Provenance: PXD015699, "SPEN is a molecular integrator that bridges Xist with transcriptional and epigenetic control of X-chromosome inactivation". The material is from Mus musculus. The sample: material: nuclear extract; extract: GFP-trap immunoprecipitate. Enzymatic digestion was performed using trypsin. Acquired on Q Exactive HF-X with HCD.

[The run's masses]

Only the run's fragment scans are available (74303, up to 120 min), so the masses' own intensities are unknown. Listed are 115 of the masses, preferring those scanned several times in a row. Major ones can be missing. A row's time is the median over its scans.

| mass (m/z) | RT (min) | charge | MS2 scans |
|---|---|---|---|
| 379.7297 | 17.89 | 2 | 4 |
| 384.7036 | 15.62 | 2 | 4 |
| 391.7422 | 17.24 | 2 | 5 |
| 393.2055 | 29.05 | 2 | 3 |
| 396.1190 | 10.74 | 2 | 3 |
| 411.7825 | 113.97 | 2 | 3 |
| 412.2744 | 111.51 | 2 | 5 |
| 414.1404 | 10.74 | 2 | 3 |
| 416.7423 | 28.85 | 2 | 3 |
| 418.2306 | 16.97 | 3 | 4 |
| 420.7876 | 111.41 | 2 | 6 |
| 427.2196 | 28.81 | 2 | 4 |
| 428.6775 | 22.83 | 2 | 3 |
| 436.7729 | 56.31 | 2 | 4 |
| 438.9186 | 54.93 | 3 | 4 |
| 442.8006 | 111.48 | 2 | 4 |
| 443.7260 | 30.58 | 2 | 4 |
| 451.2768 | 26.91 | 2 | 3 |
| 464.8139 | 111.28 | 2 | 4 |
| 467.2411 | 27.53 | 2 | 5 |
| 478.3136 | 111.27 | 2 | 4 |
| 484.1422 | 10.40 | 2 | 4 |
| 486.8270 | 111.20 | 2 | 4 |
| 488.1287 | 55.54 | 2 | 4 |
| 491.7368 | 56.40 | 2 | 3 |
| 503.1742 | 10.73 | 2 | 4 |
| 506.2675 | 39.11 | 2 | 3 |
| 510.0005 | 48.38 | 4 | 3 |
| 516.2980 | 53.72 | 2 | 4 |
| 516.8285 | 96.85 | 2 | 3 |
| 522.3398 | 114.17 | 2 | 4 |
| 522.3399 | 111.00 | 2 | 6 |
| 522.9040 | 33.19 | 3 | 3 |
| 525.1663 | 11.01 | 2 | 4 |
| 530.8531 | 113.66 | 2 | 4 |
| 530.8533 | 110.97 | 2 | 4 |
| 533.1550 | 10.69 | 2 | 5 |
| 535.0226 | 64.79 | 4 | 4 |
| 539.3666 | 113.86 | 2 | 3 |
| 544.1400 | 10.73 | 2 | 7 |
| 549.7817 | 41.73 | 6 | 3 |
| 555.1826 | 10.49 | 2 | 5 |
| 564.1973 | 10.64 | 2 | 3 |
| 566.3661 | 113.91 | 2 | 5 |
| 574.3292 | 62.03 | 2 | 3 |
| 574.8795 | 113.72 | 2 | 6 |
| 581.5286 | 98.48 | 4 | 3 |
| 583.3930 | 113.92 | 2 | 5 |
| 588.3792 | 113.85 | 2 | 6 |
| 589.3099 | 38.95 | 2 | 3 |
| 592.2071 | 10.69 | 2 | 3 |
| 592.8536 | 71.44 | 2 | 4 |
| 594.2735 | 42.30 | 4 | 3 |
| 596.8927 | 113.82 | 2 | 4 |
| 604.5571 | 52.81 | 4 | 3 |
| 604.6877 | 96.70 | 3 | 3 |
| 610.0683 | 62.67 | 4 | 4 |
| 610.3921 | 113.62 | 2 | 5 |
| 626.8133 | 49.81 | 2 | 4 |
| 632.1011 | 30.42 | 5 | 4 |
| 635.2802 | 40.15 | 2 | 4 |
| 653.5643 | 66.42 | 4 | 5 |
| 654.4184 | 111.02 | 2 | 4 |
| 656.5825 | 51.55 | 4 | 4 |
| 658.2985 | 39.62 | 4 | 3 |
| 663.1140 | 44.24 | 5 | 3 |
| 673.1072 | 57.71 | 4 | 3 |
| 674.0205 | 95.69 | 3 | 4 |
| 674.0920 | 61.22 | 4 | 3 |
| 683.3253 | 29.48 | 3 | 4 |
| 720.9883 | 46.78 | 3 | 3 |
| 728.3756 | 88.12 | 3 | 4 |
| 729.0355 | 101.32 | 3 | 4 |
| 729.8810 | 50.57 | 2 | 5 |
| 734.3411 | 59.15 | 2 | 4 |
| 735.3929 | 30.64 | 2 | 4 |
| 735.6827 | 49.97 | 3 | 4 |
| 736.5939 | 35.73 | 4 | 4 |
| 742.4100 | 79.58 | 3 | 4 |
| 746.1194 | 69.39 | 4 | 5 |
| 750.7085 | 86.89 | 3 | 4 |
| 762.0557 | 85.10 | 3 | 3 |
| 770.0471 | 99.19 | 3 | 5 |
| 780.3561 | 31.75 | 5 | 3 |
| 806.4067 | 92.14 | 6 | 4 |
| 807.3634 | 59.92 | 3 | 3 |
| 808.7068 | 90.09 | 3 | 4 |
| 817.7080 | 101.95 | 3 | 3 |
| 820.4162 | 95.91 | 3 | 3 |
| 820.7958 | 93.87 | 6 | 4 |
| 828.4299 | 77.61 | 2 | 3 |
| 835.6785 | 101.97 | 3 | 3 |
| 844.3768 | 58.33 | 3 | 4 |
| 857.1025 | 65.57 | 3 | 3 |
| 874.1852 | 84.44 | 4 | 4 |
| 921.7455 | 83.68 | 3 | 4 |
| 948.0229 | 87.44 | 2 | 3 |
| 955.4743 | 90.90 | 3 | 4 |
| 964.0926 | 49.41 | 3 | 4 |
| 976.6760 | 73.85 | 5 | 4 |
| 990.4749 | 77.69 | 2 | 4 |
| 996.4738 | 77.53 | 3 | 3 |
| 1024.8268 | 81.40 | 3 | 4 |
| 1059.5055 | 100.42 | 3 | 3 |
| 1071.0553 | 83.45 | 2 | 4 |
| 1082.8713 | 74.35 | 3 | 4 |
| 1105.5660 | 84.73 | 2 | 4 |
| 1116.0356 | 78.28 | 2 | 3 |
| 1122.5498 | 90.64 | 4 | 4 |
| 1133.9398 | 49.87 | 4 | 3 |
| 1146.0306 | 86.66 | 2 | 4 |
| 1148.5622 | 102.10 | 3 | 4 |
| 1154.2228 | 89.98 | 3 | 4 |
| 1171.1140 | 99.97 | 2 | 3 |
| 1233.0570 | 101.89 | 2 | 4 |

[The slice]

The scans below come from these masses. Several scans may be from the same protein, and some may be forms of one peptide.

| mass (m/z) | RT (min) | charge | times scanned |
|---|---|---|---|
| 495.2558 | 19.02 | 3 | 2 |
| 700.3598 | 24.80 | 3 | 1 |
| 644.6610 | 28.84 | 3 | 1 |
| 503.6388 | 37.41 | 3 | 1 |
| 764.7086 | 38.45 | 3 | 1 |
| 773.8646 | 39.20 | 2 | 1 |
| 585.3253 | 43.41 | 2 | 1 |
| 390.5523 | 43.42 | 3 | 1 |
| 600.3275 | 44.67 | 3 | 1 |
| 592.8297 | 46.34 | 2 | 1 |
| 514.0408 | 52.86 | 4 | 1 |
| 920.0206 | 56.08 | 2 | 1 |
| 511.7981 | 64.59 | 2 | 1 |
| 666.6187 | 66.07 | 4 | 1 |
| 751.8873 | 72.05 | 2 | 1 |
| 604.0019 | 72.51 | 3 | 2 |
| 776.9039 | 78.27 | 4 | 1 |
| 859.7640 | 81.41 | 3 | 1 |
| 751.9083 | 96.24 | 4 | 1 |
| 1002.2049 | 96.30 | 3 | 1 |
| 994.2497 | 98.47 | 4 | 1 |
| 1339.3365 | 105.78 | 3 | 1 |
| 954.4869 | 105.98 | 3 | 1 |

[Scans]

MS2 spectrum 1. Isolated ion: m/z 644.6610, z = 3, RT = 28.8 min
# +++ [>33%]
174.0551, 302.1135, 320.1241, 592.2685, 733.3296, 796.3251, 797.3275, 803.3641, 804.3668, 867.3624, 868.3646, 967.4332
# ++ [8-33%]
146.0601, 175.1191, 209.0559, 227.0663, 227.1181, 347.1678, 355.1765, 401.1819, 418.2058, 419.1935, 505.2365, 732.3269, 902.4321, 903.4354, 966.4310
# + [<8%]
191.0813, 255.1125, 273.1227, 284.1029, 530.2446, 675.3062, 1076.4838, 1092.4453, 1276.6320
Likeliest peptide: no reliable match

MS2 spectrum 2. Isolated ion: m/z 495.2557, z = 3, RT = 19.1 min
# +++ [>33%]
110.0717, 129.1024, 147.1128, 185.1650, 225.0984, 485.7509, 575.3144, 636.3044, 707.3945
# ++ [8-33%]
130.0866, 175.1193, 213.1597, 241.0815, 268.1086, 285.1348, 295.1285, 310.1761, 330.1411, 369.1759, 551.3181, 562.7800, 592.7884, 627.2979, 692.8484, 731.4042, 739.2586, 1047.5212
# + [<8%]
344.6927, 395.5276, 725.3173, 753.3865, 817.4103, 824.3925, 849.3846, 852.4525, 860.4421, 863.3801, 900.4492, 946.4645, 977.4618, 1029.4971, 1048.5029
Likeliest peptide: VLSHTEEHKKFE (99%)
Source protein: Very-long-chain (3R)-3-hydroxyacyl-CoA dehydratase 2 (Hacd2, Q9D3B1)
Annotated peaks: 110.0717 imm. H | 185.1650 a(2)+ | 213.1597 b(2)+ | 295.1285 y(2)+ | 344.6927 y(5)++ | 395.5276 y(9)+++ | 551.3181 y(4)+ | 592.7884 y(9)++ | 627.2979 y(10)-H2O++ | 636.3044 y(10)++ | 692.8484 y(11)++ | 946.4645 y(7)+ | 1029.4971 y(8)-H2O+

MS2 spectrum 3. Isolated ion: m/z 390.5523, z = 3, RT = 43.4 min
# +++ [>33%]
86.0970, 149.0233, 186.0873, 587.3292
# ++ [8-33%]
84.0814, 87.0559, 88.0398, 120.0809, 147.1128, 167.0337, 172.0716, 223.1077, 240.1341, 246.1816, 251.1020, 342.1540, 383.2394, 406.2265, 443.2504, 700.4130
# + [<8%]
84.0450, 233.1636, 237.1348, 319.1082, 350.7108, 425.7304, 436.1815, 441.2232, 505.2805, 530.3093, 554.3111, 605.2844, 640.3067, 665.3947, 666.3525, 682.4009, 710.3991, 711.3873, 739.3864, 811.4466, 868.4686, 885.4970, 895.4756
Likeliest peptide: NGLGQLGFHVK (99%)
Source protein: Signal-induced proliferation-associated 1-like protein 3 (Sipa1l3, G3X9J0)
Annotated peaks: 84.0450 imm. Q-NH3 | 84.0814 imm. K-NH3 | 86.0970 imm. L/I | 87.0559 a(1)+ | 120.0809 imm. F | 147.1128 y(1)+ | 172.0716 b(2)+ | 186.0873 int. GQ | 237.1348 int. HV | 246.1816 y(2)+ | 342.1540 int. GFH | 350.7108 y(6)++ | 383.2394 y(3)+ | 406.2265 y(7)-NH3++ | 441.2232 int. GFHV | 443.2504 y(8)++ | 530.3093 y(4)+ | 587.3292 y(5)+ | 700.4130 y(6)+ | 811.4466 y(7)-NH3+ | 868.4686 y(8)-NH3+ | 885.4970 y(8)+

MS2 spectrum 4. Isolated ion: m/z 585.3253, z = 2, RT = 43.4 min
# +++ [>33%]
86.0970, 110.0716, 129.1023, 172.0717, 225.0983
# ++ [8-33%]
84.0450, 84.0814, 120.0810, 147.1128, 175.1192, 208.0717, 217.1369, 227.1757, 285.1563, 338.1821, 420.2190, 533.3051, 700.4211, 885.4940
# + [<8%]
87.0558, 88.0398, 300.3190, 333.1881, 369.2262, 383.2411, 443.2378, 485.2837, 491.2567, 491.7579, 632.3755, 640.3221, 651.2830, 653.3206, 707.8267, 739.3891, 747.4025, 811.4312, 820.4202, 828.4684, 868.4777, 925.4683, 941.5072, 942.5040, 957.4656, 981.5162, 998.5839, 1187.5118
Same neutral mass as scan 3, in a different charge state and at about the same time. Recurring here: scan 3's b(2)+, y(1)+, y(3)+, y(6)+ and y(8)+.
Likeliest peptide: NGLGQLGFHVK (99%)
Source protein: Signal-induced proliferation-associated 1-like protein 3 (Sipa1l3, G3X9J0)
Annotated peaks: 84.0450 imm. Q-NH3 | 84.0814 imm. K-NH3 | 86.0970 imm. L/I | 87.0558 a(1)+ | 110.0716 imm. H | 120.0810 imm. F | 129.1023 y(1)-H2O+ | 147.1128 y(1)+ | 172.0717 b(2)+ | 285.1563 b(3)+ | 383.2411 y(3)+ | 700.4211 y(6)+ | 828.4684 y(7)+ | 885.4940 y(8)+ | 998.5839 y(9)+

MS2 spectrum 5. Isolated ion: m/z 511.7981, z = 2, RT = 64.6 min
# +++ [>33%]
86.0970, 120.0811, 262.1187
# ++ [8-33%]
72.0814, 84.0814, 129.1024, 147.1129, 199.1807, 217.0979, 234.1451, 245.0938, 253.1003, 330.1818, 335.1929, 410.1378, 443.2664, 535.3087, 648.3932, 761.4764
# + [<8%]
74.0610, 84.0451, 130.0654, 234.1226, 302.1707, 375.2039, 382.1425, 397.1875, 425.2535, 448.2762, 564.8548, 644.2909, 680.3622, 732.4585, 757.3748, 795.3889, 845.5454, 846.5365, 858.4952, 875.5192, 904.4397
Likeliest peptide: FNLISLTSK (99%)
Source protein: Signal-induced proliferation-associated 1-like protein 3 (Sipa1l3, G3X9J0)
Annotated peaks: 74.0610 imm. T | 84.0814 imm. K-NH3 | 86.0970 imm. L/I | 120.0811 imm. F | 129.1024 y(1)-H2O+ | 147.1129 y(1)+ | 234.1226 a(2)+ | 234.1451 y(2)+ | 245.0938 b(2)-NH3+ | 262.1187 b(2)+ | 302.1707 int. SLT | 335.1929 y(3)+ | 375.2039 b(3)+ | 448.2762 y(4)+ | 535.3087 y(5)+ | 648.3932 y(6)+ | 761.4764 y(7)+ | 858.4952 y(8)-NH3+ | 875.5192 y(8)+

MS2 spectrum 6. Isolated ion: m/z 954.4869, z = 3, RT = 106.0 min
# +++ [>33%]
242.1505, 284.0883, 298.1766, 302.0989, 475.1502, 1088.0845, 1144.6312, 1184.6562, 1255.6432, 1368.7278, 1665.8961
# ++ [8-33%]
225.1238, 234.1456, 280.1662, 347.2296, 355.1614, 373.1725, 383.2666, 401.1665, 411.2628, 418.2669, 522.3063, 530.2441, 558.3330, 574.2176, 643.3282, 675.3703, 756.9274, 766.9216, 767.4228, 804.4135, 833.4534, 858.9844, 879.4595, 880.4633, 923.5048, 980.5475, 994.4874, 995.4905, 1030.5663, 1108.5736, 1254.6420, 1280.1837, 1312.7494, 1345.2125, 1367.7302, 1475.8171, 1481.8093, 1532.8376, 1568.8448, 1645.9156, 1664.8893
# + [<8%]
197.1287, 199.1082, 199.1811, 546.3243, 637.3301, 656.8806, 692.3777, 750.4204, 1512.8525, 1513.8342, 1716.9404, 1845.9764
Likeliest peptide: [Acetyl]-MEGDVLDTLEALGYKGPLLEEQALSK (99%)
Source protein: Protein FAM98B (Fam98b, Q80VD1)
Annotated peaks: 234.1456 y(2)+ | 242.1505 int. ALG | 284.0883 int. EGD-H2O | 302.0989 int. EGD | 347.2296 y(3)+ | 401.1665 int. EGDV | 418.2669 y(4)+ | 475.1502 b(4)+ | 546.3243 y(5)+ | 574.2176 b(5)+ | 656.8806 y(12)++ | 675.3703 y(6)+ | 766.9216 y(14)++ | 767.4228 y(14)++ isotope | 804.4135 y(7)+ | 858.9844 y(16)++ | 923.5048 y(17)++ | 1088.0845 y(20)++ | 1144.6312 y(21)++ | 1184.6562 y(11)+ | 1280.1837 y(24)++ | 1312.7494 y(12)+ | 1475.8171 y(13)+ | 1532.8376 y(14)+ | 1645.9156 y(15)+ | 1716.9404 y(16)+

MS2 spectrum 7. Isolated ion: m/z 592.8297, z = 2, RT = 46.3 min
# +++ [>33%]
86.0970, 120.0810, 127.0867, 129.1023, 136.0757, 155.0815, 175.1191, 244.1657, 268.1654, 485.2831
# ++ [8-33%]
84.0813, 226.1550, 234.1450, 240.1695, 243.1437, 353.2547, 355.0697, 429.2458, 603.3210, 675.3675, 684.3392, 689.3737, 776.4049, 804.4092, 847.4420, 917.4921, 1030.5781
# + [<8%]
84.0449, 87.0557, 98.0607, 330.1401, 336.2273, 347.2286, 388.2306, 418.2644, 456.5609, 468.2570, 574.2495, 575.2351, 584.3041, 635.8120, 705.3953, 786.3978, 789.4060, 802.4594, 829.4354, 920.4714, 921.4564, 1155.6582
Compared with scan 6, this peptide measures about 1676.79 Da lighter. Shared peaks include scan 6's y(2)+, y(3)+, y(4)+, y(6)+ and y(7)+.
Likeliest peptide: GPLLEEQALSK (99%)
Source protein: Protein FAM98B (Fam98b, Q80VD1)
Annotated peaks: 84.0449 imm. E-H2O | 84.0813 imm. K-NH3 | 86.0970 imm. L/I | 127.0867 a(2)+ | 129.1023 y(1)-H2O+ | 155.0815 b(2)+ | 234.1450 y(2)+ | 240.1695 a(3)+ | 268.1654 b(3)+ | 347.2286 y(3)+ | 418.2644 y(4)+ | 675.3675 y(6)+ | 786.3978 y(7)-H2O+ | 804.4092 y(7)+ | 917.4921 y(8)+ | 1030.5781 y(9)+

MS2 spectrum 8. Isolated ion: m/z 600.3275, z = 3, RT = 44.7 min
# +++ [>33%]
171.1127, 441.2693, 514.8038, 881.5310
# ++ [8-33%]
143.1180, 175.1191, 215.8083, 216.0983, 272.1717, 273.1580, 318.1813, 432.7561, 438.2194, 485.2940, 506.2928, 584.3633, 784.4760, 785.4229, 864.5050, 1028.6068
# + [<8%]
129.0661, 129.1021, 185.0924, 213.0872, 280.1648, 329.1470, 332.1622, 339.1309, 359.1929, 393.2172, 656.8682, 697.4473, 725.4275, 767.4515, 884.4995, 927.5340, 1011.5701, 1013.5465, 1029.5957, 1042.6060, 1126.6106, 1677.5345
Likeliest peptide: TNASISVLEVPKEQQR (90%)
Source protein: Signal-induced proliferation-associated 1-like protein 3 (Sipa1l3, G3X9J0)
Annotated peaks: 175.1191 y(1)+ | 216.0983 b(2)+ | 393.2172 y(6)++ | 656.8682 y(11)++ | 785.4229 y(6)+ | 884.4995 y(7)+ | 1013.5465 y(8)+ | 1126.6106 y(9)+

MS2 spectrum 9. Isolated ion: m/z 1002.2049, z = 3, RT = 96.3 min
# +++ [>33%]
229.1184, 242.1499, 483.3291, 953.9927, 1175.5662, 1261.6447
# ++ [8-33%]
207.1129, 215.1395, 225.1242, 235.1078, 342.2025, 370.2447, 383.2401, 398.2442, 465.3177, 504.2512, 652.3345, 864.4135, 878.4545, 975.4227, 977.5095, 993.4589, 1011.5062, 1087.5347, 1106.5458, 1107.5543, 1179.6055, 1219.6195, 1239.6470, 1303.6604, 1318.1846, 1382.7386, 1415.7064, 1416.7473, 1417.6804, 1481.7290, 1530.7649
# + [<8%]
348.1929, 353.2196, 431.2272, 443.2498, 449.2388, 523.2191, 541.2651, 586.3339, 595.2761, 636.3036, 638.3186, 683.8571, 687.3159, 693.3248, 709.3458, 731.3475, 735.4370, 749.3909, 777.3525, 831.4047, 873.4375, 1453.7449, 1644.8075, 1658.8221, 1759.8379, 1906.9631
Likeliest peptide: LQKLPFYDLLDELIKPTSLASDNSQR (90%)
Source protein: E3 SUMO-protein ligase PIAS1 (Pias1, O88907)
Annotated peaks: 225.1242 b(2)-NH3+ | 242.1499 b(2)+ | 353.2196 b(3)-NH3+ | 370.2447 b(3)+ | 465.3177 b(4)-H2O+ | 483.3291 b(4)+ | 504.2512 y(4)+ | 523.2191 int. PFYD | 636.3036 int. PFYDL | 652.3345 y(12)++ | 749.3909 int. PFYDLL | 777.3525 y(7)+ | 878.4545 y(16)-H2O++ | 1175.5662 y(11)+ | 1261.6447 y(22)++ | 1303.6604 y(12)+ | 1318.1846 y(23)++ | 1416.7473 y(13)+
Further peaks fit a co-eluting peptide: DLLTDEPFSRQDIITLQDPTNLDKFNVSNFFHVK (4+, m/z 1002.51): 229.1184 b(2)+ | 342.2025 b(3)+ | 383.2401 y(3)+ | 443.2498 b(4)+ | 687.3159 b(6)+

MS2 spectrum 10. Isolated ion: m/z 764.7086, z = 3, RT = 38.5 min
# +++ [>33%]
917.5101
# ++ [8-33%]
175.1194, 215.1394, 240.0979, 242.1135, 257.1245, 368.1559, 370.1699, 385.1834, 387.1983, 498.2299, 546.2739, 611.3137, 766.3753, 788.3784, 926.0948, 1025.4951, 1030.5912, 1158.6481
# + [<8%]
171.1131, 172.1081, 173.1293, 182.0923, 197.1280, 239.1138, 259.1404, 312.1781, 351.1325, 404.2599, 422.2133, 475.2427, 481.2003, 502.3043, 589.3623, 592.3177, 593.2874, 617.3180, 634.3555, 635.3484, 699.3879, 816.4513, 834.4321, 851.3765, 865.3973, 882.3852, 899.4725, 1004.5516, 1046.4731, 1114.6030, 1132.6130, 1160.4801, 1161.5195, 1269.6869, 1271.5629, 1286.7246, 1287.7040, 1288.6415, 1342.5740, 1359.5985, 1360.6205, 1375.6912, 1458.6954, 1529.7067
Likeliest peptide: ELGLVNHAVAQNEEGNAAYHR (99%)
Source protein: Enoyl-CoA hydratase domain-containing protein 2, mitochondrial (Echdc2, Q3TLP5)
Annotated peaks: 175.1194 y(1)+ | 215.1394 a(2)+ | 257.1245 int. NAA | 312.1781 y(2)+ | 422.2133 int. VNHA | 475.2427 y(3)+ | 546.2739 y(4)+ | 617.3180 y(5)+ | 788.3784 y(7)+ | 816.4513 b(8)-H2O+ | 834.4321 b(8)+ | 865.3973 b(17)-NH3++ | 882.3852 y(16)-NH3++ | 1004.5516 b(10)+ | 1025.4951 y(19)++ | 1046.4731 y(9)+ | 1114.6030 b(11)-H2O+ | 1132.6130 b(11)+ | 1271.5629 y(11)-NH3+ | 1342.5740 y(12)-NH3+ | 1359.5985 y(12)+ | 1375.6912 b(13)+ | 1458.6954 y(13)+ | 1529.7067 y(14)+

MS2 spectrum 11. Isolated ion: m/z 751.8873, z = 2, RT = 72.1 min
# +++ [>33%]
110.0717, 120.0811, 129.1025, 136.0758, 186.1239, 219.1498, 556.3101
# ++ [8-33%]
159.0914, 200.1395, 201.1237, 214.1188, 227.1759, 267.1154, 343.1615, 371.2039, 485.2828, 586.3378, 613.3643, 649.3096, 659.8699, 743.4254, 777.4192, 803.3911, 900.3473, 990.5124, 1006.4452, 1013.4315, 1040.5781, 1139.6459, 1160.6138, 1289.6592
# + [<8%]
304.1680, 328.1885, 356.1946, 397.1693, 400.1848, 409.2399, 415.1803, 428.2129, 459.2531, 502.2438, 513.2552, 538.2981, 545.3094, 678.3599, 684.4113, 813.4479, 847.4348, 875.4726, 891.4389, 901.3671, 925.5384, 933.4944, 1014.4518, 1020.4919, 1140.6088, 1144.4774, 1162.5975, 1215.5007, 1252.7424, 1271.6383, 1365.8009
Likeliest peptide: NVEGLDLLFMSHK (99%)
Source protein: Chromodomain-helicase-DNA-binding protein 7 (Chd7, A2AJK6)
Annotated peaks: 110.0717 imm. H | 120.0811 imm. F | 129.1025 y(1)-H2O+ | 186.1239 a(2)+ | 214.1188 b(2)+ | 227.1759 int. LL | 343.1615 b(3)+ | 371.2039 y(3)+ | 400.1848 b(4)+ | 415.1803 int. EGLD | 502.2438 y(4)+ | 649.3096 y(5)+ | 875.4726 y(7)+ | 990.5124 y(8)+ | 1160.6138 y(10)+ | 1271.6383 y(11)-H2O+ | 1289.6592 y(11)+
Further peaks fit a co-eluting peptide: VFGEEDDVLIVDLQKPPTNK (3+, m/z 752.73): 304.1680 b(3)+ | 459.2531 y(4)+ | 556.3101 y(5)+ | 1040.5781 y(9)+ | 1139.6459 y(10)+

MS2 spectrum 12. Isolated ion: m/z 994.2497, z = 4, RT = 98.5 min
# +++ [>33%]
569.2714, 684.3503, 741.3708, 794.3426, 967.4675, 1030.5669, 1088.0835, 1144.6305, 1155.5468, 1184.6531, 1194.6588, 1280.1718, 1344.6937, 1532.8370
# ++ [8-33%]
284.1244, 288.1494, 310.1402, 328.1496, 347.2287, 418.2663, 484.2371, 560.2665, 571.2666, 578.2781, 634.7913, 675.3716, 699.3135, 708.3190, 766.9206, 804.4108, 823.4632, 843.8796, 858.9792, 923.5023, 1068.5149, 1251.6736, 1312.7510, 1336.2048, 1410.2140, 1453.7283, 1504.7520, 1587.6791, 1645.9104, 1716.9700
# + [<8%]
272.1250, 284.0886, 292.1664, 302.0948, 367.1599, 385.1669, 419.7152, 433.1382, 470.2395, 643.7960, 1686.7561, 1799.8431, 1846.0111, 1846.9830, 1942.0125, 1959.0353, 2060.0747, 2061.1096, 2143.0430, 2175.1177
Relative to scan 7, the neutral mass is about 2789.32 Da heavier. Shared peaks include that scan's y(3)+, y(4)+, y(6)+ and y(7)+.
Likeliest peptide: MRGPELGPETSMEGDVLDTLEALGYKGPLLEEQALSK (99%)
Source protein: Protein FAM98B (Fam98b, Q80VD1)
Annotated peaks: 272.1250 int. GDV | 284.1244 int. GPE | 288.1494 b(2)+ | 292.1664 int. YK | 310.1402 int. PET-H2O | 328.1496 int. PET | 347.2287 y(3)+ | 418.2663 y(4)+ | 419.7152 b(8)++ | 433.1382 int. MEGD | 484.2371 b(9)++ | 569.2714 b(11)-H2O++ | 571.2666 b(5)+ | 578.2781 b(11)++ | 634.7913 b(12)-H2O++ | 643.7960 b(12)++ | 675.3716 y(6)+ | 684.3503 b(6)+ | 699.3135 b(13)-H2O++ | 708.3190 b(13)++ | 741.3708 b(7)+ | 766.9206 y(14)++ | 794.3426 b(15)++ | 804.4108 y(7)+ | 823.4632 y(15)++ | 843.8796 b(16)++ | 858.9792 y(16)++ | 923.5023 y(17)++ | 967.4675 b(9)+ | 1068.5149 b(10)+ | 1088.0835 y(20)++ | 1144.6305 y(21)++ | 1155.5468 b(11)+ | 1184.6531 y(11)+ | 1251.6736 y(23)++ | 1280.1718 y(24)++ | 1312.7510 y(12)+ | 1344.6937 y(25)++ | 1410.2140 y(26)++ | 1453.7283 y(27)++ | 1532.8370 y(14)+ | 1587.6791 b(15)+ | 1645.9104 y(15)+ | 1686.7561 b(16)+ | 1716.9700 y(16)+ | 1799.8431 b(17)+ | 1846.0111 y(17)+

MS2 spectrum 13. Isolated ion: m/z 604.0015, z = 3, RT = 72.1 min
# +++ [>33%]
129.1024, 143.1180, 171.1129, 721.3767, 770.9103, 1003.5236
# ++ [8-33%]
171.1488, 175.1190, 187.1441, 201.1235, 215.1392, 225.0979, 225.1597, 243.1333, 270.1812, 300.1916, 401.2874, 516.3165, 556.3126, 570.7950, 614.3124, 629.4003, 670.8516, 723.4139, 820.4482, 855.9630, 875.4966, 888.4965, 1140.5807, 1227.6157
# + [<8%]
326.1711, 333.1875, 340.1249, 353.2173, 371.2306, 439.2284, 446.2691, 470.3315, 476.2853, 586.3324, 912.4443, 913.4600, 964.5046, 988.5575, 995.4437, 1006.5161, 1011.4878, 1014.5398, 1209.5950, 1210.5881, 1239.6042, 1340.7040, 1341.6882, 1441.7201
Likeliest peptide: VAVVTLSHDQMIDLLR (99%)
Source protein: Signal-induced proliferation-associated 1-like protein 3 (Sipa1l3, G3X9J0)
Annotated peaks: 143.1180 a(2)+ | 171.1129 b(2)+ | 175.1190 y(1)+ | 187.1441 int. TL-CO | 201.1235 int. VT | 215.1392 int. TL | 225.0979 int. SH | 270.1812 b(3)+ | 300.1916 int. VVT | 340.1249 int. SHD | 371.2306 int. AVVT | 401.2874 y(3)+ | 439.2284 int. TLSH | 516.3165 y(4)+ | 570.7950 y(9)++ | 614.3124 y(10)++ | 629.4003 y(5)+ | 670.8516 y(11)++ | 721.3767 y(12)++ | 770.9103 y(13)++ | 820.4482 y(14)++ | 855.9630 y(15)++ | 888.4965 y(7)+ | 1003.5236 y(8)+ | 1140.5807 y(9)+ | 1209.5950 y(10)-H2O+ | 1210.5881 y(10)-NH3+ | 1227.6157 y(10)+ | 1340.7040 y(11)+

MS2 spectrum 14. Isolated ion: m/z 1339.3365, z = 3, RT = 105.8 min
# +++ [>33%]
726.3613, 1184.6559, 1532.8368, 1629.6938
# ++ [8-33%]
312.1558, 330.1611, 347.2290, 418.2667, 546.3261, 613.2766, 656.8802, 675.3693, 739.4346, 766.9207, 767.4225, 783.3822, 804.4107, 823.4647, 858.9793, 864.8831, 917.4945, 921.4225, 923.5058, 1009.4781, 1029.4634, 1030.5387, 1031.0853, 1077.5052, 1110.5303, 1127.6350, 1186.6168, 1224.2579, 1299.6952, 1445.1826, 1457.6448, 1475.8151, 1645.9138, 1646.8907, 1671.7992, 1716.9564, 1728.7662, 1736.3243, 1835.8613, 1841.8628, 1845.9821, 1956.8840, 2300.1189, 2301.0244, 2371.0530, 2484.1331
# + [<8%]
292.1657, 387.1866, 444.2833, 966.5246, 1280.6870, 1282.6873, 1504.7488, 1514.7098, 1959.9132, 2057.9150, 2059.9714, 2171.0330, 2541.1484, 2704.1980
Relative to scan 12, this peptide measures about 42.02 Da heavier. The peaks in common include scan 12's y(14)+, y(14)++, y(15)+, y(15)++, y(16)+, y(16)++, y(17)+ and y(17)++. Moved by the same mass: that scan's b(2)+ to 330.1611, b(5)+ to 613.2766, b(6)+ to 726.3613, b(7)+ to 783.3822, b(9)+ to 1009.4781.
Likeliest peptide: [Acetyl]-MRGPELGPETSMEGDVLDTLEALGYKGPLLEEQALSK (99%)
Source protein: Protein FAM98B (Fam98b, Q80VD1)
Annotated peaks: 292.1657 int. YK | 330.1611 b(2)+ | 347.2290 y(3)+ | 387.1866 b(3)+ | 418.2667 y(4)+ | 546.3261 y(5)+ | 613.2766 b(5)+ | 656.8802 y(12)++ | 675.3693 y(6)+ | 726.3613 b(6)+ | 766.9207 y(14)++ | 767.4225 y(14)++ isotope | 783.3822 b(7)+ | 804.4107 y(7)+ | 823.4647 y(15)++ | 858.9793 y(16)++ | 864.8831 b(16)++ | 917.4945 y(8)+ | 921.4225 b(17)++ | 923.5058 y(17)++ | 1009.4781 b(9)+ | 1029.4634 b(19)++ | 1077.5052 b(20)-NH3++ | 1110.5303 b(10)+ | 1127.6350 y(10)+ | 1184.6559 y(11)+ | 1445.1826 b(27)++ | 1457.6448 b(13)+ | 1475.8151 y(13)+ | 1532.8368 y(14)+ | 1629.6938 b(15)+ | 1645.9138 y(15)+ | 1716.9564 y(16)+ | 1728.7662 b(16)+ | 1841.8628 b(17)+ | 1845.9821 y(17)+ | 1956.8840 b(18)+ | 2057.9150 b(19)+

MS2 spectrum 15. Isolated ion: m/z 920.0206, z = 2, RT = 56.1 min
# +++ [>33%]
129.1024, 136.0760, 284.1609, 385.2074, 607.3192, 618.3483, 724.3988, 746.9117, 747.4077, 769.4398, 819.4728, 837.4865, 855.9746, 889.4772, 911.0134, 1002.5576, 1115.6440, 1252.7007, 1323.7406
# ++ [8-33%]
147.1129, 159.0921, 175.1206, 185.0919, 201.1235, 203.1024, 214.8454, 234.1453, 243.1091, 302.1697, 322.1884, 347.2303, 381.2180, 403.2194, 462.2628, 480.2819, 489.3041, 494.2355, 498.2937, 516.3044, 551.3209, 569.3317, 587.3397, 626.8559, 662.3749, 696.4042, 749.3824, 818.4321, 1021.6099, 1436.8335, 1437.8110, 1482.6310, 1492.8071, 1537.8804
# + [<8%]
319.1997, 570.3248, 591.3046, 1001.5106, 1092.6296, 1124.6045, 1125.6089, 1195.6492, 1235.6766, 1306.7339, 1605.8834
Likeliest peptide: TTVTLAHLLAAREDLSK (99%)
Source protein: Protein FAM98B (Fam98b, Q80VD1)
Annotated peaks: 129.1024 y(1)-H2O+ | 147.1129 y(1)+ | 185.0919 b(2)-H2O+ | 201.1235 int. TV | 203.1024 b(2)+ | 234.1453 y(2)+ | 284.1609 b(3)-H2O+ | 302.1697 b(3)+ | 322.1884 int. LAH | 347.2303 y(3)+ | 385.2074 b(4)-H2O+ | 403.2194 b(4)+ | 462.2628 y(4)+ | 498.2937 b(5)-H2O+ | 516.3044 b(5)+ | 569.3317 b(6)-H2O+ | 587.3397 b(6)+ | 591.3046 y(5)+ | 618.3483 y(11)-NH3++ | 626.8559 y(11)++ | 662.3749 y(12)++ | 696.4042 a(7)+ | 724.3988 b(7)+ | 746.9117 b(14)++ | 747.4077 y(6)+ | 769.4398 y(14)++ | 818.4321 y(7)+ | 819.4728 b(8)-H2O+ | 837.4865 b(8)+ | 889.4772 y(8)+ | 911.0134 precursor-H2O++ | 1002.5576 y(9)+ | 1021.6099 b(10)+ | 1092.6296 b(11)+ | 1115.6440 y(10)+ | 1235.6766 y(11)-NH3+ | 1252.7007 y(11)+ | 1323.7406 y(12)+ | 1436.8335 y(13)+ | 1492.8071 b(14)+ | 1537.8804 y(14)+ | 1605.8834 b(15)+

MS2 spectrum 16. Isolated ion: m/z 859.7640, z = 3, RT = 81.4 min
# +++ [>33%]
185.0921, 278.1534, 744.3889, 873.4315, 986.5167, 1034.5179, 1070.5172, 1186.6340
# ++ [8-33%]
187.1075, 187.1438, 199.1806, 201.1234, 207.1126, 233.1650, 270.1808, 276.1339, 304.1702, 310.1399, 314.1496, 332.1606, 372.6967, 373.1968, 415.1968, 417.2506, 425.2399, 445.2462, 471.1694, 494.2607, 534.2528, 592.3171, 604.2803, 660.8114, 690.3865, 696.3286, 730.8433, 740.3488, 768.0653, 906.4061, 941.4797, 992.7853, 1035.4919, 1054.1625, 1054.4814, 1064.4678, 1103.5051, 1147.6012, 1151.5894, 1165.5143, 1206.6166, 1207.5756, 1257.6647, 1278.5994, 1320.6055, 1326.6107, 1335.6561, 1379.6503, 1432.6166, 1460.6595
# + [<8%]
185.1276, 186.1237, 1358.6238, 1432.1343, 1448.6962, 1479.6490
Likeliest peptide: MPAKPEDEPPDLASLIEPITEER (90%)
Source protein: Chromodomain-helicase-DNA-binding protein 7 (Chd7, A2AJK6)
Annotated peaks: 310.1399 int. PPD | 372.6967 y(6)++ | 415.1968 y(3)-H2O+ | 471.1694 int. PEDE | 494.2607 int. PPDLA | 534.2528 y(4)+ | 660.8114 b(12)++ | 696.3286 b(13)++ | 730.8433 b(14)-H2O++ | 744.3889 y(6)+ | 873.4315 y(7)+ | 986.5167 y(8)+ | 1186.6340 y(10)+ | 1257.6647 y(11)+ | 1320.6055 b(12)+ | 1460.6595 b(14)-H2O+

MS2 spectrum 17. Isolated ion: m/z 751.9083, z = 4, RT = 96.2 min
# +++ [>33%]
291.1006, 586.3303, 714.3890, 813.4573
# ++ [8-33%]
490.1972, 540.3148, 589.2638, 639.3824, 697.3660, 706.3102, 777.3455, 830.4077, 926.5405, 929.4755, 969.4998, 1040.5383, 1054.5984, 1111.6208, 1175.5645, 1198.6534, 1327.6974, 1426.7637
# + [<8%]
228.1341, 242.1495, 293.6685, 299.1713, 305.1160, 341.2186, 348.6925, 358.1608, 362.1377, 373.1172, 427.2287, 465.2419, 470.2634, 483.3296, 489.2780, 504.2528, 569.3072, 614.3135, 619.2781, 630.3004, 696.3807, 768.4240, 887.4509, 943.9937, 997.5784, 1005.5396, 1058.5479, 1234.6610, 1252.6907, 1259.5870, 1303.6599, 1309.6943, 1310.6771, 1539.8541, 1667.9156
The same neutral mass as scan 9, in a different charge state and at about the same time. Recurring here: scan 9's b(2)+, b(4)+, y(4)+, y(7)+, y(11)+ and y(12)+.
Likeliest peptide: LQKLPFYDLLDELIKPTSLASDNSQR (90%)
Source protein: E3 SUMO-protein ligase PIAS1 (Pias1, O88907)
Annotated peaks: 242.1495 b(2)+ | 483.3296 b(4)+ | 504.2528 y(4)+ | 619.2781 y(5)+ | 706.3102 y(6)+ | 777.3455 y(7)+ | 887.4509 y(16)++ | 943.9937 y(17)++ | 1005.5396 b(8)+ | 1175.5645 y(11)+ | 1303.6599 y(12)+

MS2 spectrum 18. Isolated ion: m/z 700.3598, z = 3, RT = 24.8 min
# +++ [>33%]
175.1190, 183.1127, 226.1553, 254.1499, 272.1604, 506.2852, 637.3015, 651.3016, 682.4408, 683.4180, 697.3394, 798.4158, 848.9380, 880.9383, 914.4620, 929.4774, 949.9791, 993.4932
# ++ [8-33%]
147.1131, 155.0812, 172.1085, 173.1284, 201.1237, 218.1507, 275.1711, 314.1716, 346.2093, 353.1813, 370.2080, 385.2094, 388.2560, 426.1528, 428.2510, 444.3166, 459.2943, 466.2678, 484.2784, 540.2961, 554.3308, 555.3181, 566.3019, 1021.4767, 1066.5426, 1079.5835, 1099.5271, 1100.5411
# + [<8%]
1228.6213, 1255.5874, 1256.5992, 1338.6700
Likeliest peptide: LSAMTGSIGSKHPSRQDAAGK (99%)
Source protein: Signal-induced proliferation-associated 1-like protein 3 (Sipa1l3, G3X9J0)
Annotated peaks: 147.1131 y(1)+ | 173.1284 a(2)+ | 183.1127 b(2)-H2O+ | 201.1237 b(2)+ | 254.1499 b(3)-H2O+ | 272.1604 b(3)+ | 275.1711 y(3)+ | 346.2093 y(4)+ | 798.4158 y(16)++ | 848.9380 y(17)++ | 914.4620 y(18)++ | 929.4774 y(9)+ | 949.9791 y(19)++ | 993.4932 y(20)++ | 1066.5426 y(10)+

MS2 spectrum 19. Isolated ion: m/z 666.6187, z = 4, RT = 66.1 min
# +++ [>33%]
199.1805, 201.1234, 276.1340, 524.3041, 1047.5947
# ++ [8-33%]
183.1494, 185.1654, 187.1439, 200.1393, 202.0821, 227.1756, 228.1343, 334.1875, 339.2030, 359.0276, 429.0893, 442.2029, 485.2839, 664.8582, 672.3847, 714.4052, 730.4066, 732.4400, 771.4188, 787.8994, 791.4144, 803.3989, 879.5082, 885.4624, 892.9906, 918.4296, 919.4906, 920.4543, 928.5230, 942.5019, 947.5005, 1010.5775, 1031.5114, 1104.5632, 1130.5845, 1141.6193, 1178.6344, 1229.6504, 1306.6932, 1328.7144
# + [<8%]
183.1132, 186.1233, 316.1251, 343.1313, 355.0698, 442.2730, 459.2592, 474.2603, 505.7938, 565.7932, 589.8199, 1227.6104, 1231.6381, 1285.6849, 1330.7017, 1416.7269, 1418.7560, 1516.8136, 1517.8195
Likeliest peptide: TVFQPVHPIQPIQMPAFTTVQRK (90%)
Source protein: CCR4-NOT transcription complex subunit 10 (Cnot10, Q8BH15)
Annotated peaks: 183.1132 b(2)-H2O+ | 201.1234 b(2)+ | 334.1875 int. PVH | 339.2030 int. PIQ | 485.2839 int. TVQR | 524.3041 y(9)++ | 565.7932 b(10)-NH3++ | 589.8199 y(10)++ | 672.3847 b(6)+ | 732.4400 y(6)+ | 791.4144 b(7)-H2O+ | 879.5082 y(7)+ | 892.9906 b(16)++ | 919.4906 y(16)-NH3++ | 1047.5947 y(9)+ | 1130.5845 b(10)-NH3+ | 1178.6344 y(10)+ | 1306.6932 y(11)+ | 1516.8136 y(13)+ | 1517.8195 y(13)+ isotope

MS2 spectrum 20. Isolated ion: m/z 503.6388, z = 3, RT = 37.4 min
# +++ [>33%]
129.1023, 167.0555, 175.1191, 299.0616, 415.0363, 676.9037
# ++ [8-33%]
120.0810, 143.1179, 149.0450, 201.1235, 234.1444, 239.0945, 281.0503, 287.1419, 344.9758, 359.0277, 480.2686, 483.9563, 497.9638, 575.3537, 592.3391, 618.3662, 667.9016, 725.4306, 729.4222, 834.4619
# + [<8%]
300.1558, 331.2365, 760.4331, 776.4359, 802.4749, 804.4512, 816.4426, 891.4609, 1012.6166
Likeliest peptide: RPSRPINITSLVR (99%)
Source protein: E3 SUMO-protein ligase PIAS1 (Pias1, O88907)
Annotated peaks: 175.1191 y(1)+ | 480.2686 b(4)-NH3+ | 497.9638 precursor-NH3+++ | 575.3537 y(5)+ | 618.3662 b(11)++ | 667.9016 b(12)++ | 676.9037 y(12)++ | 802.4749 y(7)+ | 804.4512 b(7)-NH3+ | 1012.6166 y(9)+

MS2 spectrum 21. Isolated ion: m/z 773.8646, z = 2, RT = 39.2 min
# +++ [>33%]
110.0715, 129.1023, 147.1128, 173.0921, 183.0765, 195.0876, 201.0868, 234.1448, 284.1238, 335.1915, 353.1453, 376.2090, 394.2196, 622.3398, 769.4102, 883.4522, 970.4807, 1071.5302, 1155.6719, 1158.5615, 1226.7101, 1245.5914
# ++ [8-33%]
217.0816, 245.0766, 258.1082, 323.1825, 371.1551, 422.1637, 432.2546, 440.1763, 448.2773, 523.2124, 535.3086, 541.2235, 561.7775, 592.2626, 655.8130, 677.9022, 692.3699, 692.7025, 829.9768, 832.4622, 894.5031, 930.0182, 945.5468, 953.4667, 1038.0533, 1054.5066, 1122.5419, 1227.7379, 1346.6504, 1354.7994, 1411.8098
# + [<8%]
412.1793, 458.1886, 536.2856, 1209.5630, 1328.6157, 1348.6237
Likeliest peptide: EATSSTSNFSSLTSK (99%)
Source protein: Chromodomain-helicase-DNA-binding protein 7 (Chd7, A2AJK6)
Annotated peaks: 129.1023 y(1)-H2O+ | 147.1128 y(1)+ | 173.0921 a(2)+ | 183.0765 b(2)-H2O+ | 201.0868 b(2)+ | 234.1448 y(2)+ | 284.1238 b(3)-H2O+ | 335.1915 y(3)+ | 371.1551 b(4)-H2O+ | 448.2773 y(4)+ | 458.1886 b(5)-H2O+ | 535.3086 y(5)+ | 622.3398 y(6)+ | 769.4102 y(7)+ | 883.4522 y(8)+ | 970.4807 y(9)+ | 1054.5066 y(10)-NH3+ | 1071.5302 y(10)+ | 1158.5615 y(11)+ | 1245.5914 y(12)+ | 1346.6504 y(13)+

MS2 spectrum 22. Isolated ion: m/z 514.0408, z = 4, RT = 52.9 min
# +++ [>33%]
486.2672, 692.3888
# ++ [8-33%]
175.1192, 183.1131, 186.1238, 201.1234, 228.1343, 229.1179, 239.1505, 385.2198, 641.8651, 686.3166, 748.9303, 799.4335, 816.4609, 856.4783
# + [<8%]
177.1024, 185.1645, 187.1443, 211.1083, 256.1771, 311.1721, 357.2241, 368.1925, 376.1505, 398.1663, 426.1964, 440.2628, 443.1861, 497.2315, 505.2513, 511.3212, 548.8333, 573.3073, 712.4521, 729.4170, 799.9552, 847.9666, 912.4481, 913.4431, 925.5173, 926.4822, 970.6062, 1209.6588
Likeliest peptide: LDINTLTGEERVPVVNKR (90%)
Source protein: Chromodomain-helicase-DNA-binding protein 7 (Chd7, A2AJK6)
Annotated peaks: 175.1192 y(1)+ | 201.1234 a(2)+ | 211.1083 b(2)-H2O+ | 229.1179 b(2)+ | 385.2198 int. ERV | 548.8333 y(9)++ | 641.8651 y(11)++ | 692.3888 y(12)++ | 712.4521 y(6)+ | 748.9303 y(13)++ | 847.9666 y(15)-NH3++ | 856.4783 y(15)++

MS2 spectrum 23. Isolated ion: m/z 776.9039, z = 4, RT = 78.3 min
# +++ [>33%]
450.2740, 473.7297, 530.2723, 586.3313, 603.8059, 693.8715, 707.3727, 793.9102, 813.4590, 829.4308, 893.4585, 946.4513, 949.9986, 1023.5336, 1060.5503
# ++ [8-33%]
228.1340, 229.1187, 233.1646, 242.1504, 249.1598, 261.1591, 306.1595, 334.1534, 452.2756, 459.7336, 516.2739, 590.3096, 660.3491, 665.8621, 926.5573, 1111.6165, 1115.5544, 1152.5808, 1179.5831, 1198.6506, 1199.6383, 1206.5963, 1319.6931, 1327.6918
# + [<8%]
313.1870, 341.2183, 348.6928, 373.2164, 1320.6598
Likeliest peptide: IFYGRGDHIFLQAAEGSVEDIRDIVQR (90%)
Source protein: Signal-induced proliferation-associated 1-like protein 3 (Sipa1l3, G3X9J0)
Annotated peaks: 228.1340 int. VQ | 229.1187 int. VE | 233.1646 a(2)+ | 242.1504 int. LQ | 261.1591 b(2)+ | 313.1870 int. LQA | 341.2183 int. IVQ | 450.2740 y(7)++ | 473.7297 b(8)++ | 530.2723 b(9)++ | 603.8059 b(10)++ | 660.3491 b(11)++ | 693.8715 y(12)++ | 793.9102 y(14)++ | 829.4308 y(15)++ | 893.4585 y(16)++ | 946.4513 b(8)+ | 949.9986 y(17)++ | 1023.5336 y(18)++ | 1206.5963 b(10)+ | 1319.6931 b(11)+

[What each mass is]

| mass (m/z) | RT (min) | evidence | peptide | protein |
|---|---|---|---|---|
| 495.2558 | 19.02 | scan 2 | VLSHTEEHKKFE | Hacd2 |
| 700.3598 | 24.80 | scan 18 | LSAMTGSIGSKHPSRQDAAGK | Sipa1l3 |
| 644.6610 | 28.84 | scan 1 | no label | - |
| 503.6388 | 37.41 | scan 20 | RPSRPINITSLVR | Pias1 |
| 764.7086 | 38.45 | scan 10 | ELGLVNHAVAQNEEGNAAYHR | Echdc2 |
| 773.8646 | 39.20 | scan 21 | EATSSTSNFSSLTSK | Chd7 |
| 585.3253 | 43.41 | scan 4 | NGLGQLGFHVK | Sipa1l3 |
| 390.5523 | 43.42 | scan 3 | NGLGQLGFHVK | Sipa1l3 |
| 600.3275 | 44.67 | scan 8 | TNASISVLEVPKEQQR | Sipa1l3 |
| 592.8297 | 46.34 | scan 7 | GPLLEEQALSK | Fam98b |
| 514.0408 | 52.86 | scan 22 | LDINTLTGEERVPVVNKR | Chd7 |
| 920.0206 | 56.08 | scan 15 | TTVTLAHLLAAREDLSK | Fam98b |
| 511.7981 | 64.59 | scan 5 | FNLISLTSK | Sipa1l3 |
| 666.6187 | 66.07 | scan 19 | TVFQPVHPIQPIQMPAFTTVQRK | Cnot10 |
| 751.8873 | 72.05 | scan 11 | NVEGLDLLFMSHK | Chd7 |
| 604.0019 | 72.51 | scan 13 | VAVVTLSHDQMIDLLR | Sipa1l3 |
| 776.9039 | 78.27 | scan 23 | IFYGRGDHIFLQAAEGSVEDIRDIVQR | Sipa1l3 |
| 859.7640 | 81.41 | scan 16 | MPAKPEDEPPDLASLIEPITEER | Chd7 |
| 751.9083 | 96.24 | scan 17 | LQKLPFYDLLDELIKPTSLASDNSQR | Pias1 |
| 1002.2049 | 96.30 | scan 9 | LQKLPFYDLLDELIKPTSLASDNSQR | Pias1 |
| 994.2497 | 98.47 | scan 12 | MRGPELGPETSMEGDVLDTLEALGYKGPLLEEQALSK | Fam98b |
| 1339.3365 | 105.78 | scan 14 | [Acetyl]-MRGPELGPETSMEGDVLDTLEALGYKGPLLEEQALSK | Fam98b |
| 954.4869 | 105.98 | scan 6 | [Acetyl]-MEGDVLDTLEALGYKGPLLEEQALSK | Fam98b |

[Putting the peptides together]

- Scans 3, 4, 5, 8, 13, 18 and 23: 6 peptides of Signal-induced proliferation-associated 1-like protein 3 (Sipa1l3, G3X9J0). These scans cover residues 463-478, 838-846, 922-948, 966-976, 1007-1022 and 1226-1246 of its 1776 residues.
- Scans 6, 7, 12, 14 and 15: 4 peptides of Protein FAM98B (Fam98b, Q80VD1). These scans cover residues 1-37 and 264-280 of its 429 residues.
- Scans 9, 17 and 20: 2 peptides of E3 SUMO-protein ligase PIAS1 (Pias1, O88907). These scans cover residues 138-163 and 245-257 of its 651 residues.
- Scans 11, 16, 21 and 22: 4 peptides of Chromodomain-helicase-DNA-binding protein 7 (Chd7, A2AJK6). These scans cover residues 2018-2040, 2439-2453, 2507-2519 and 2625-2642 of its 2986 residues.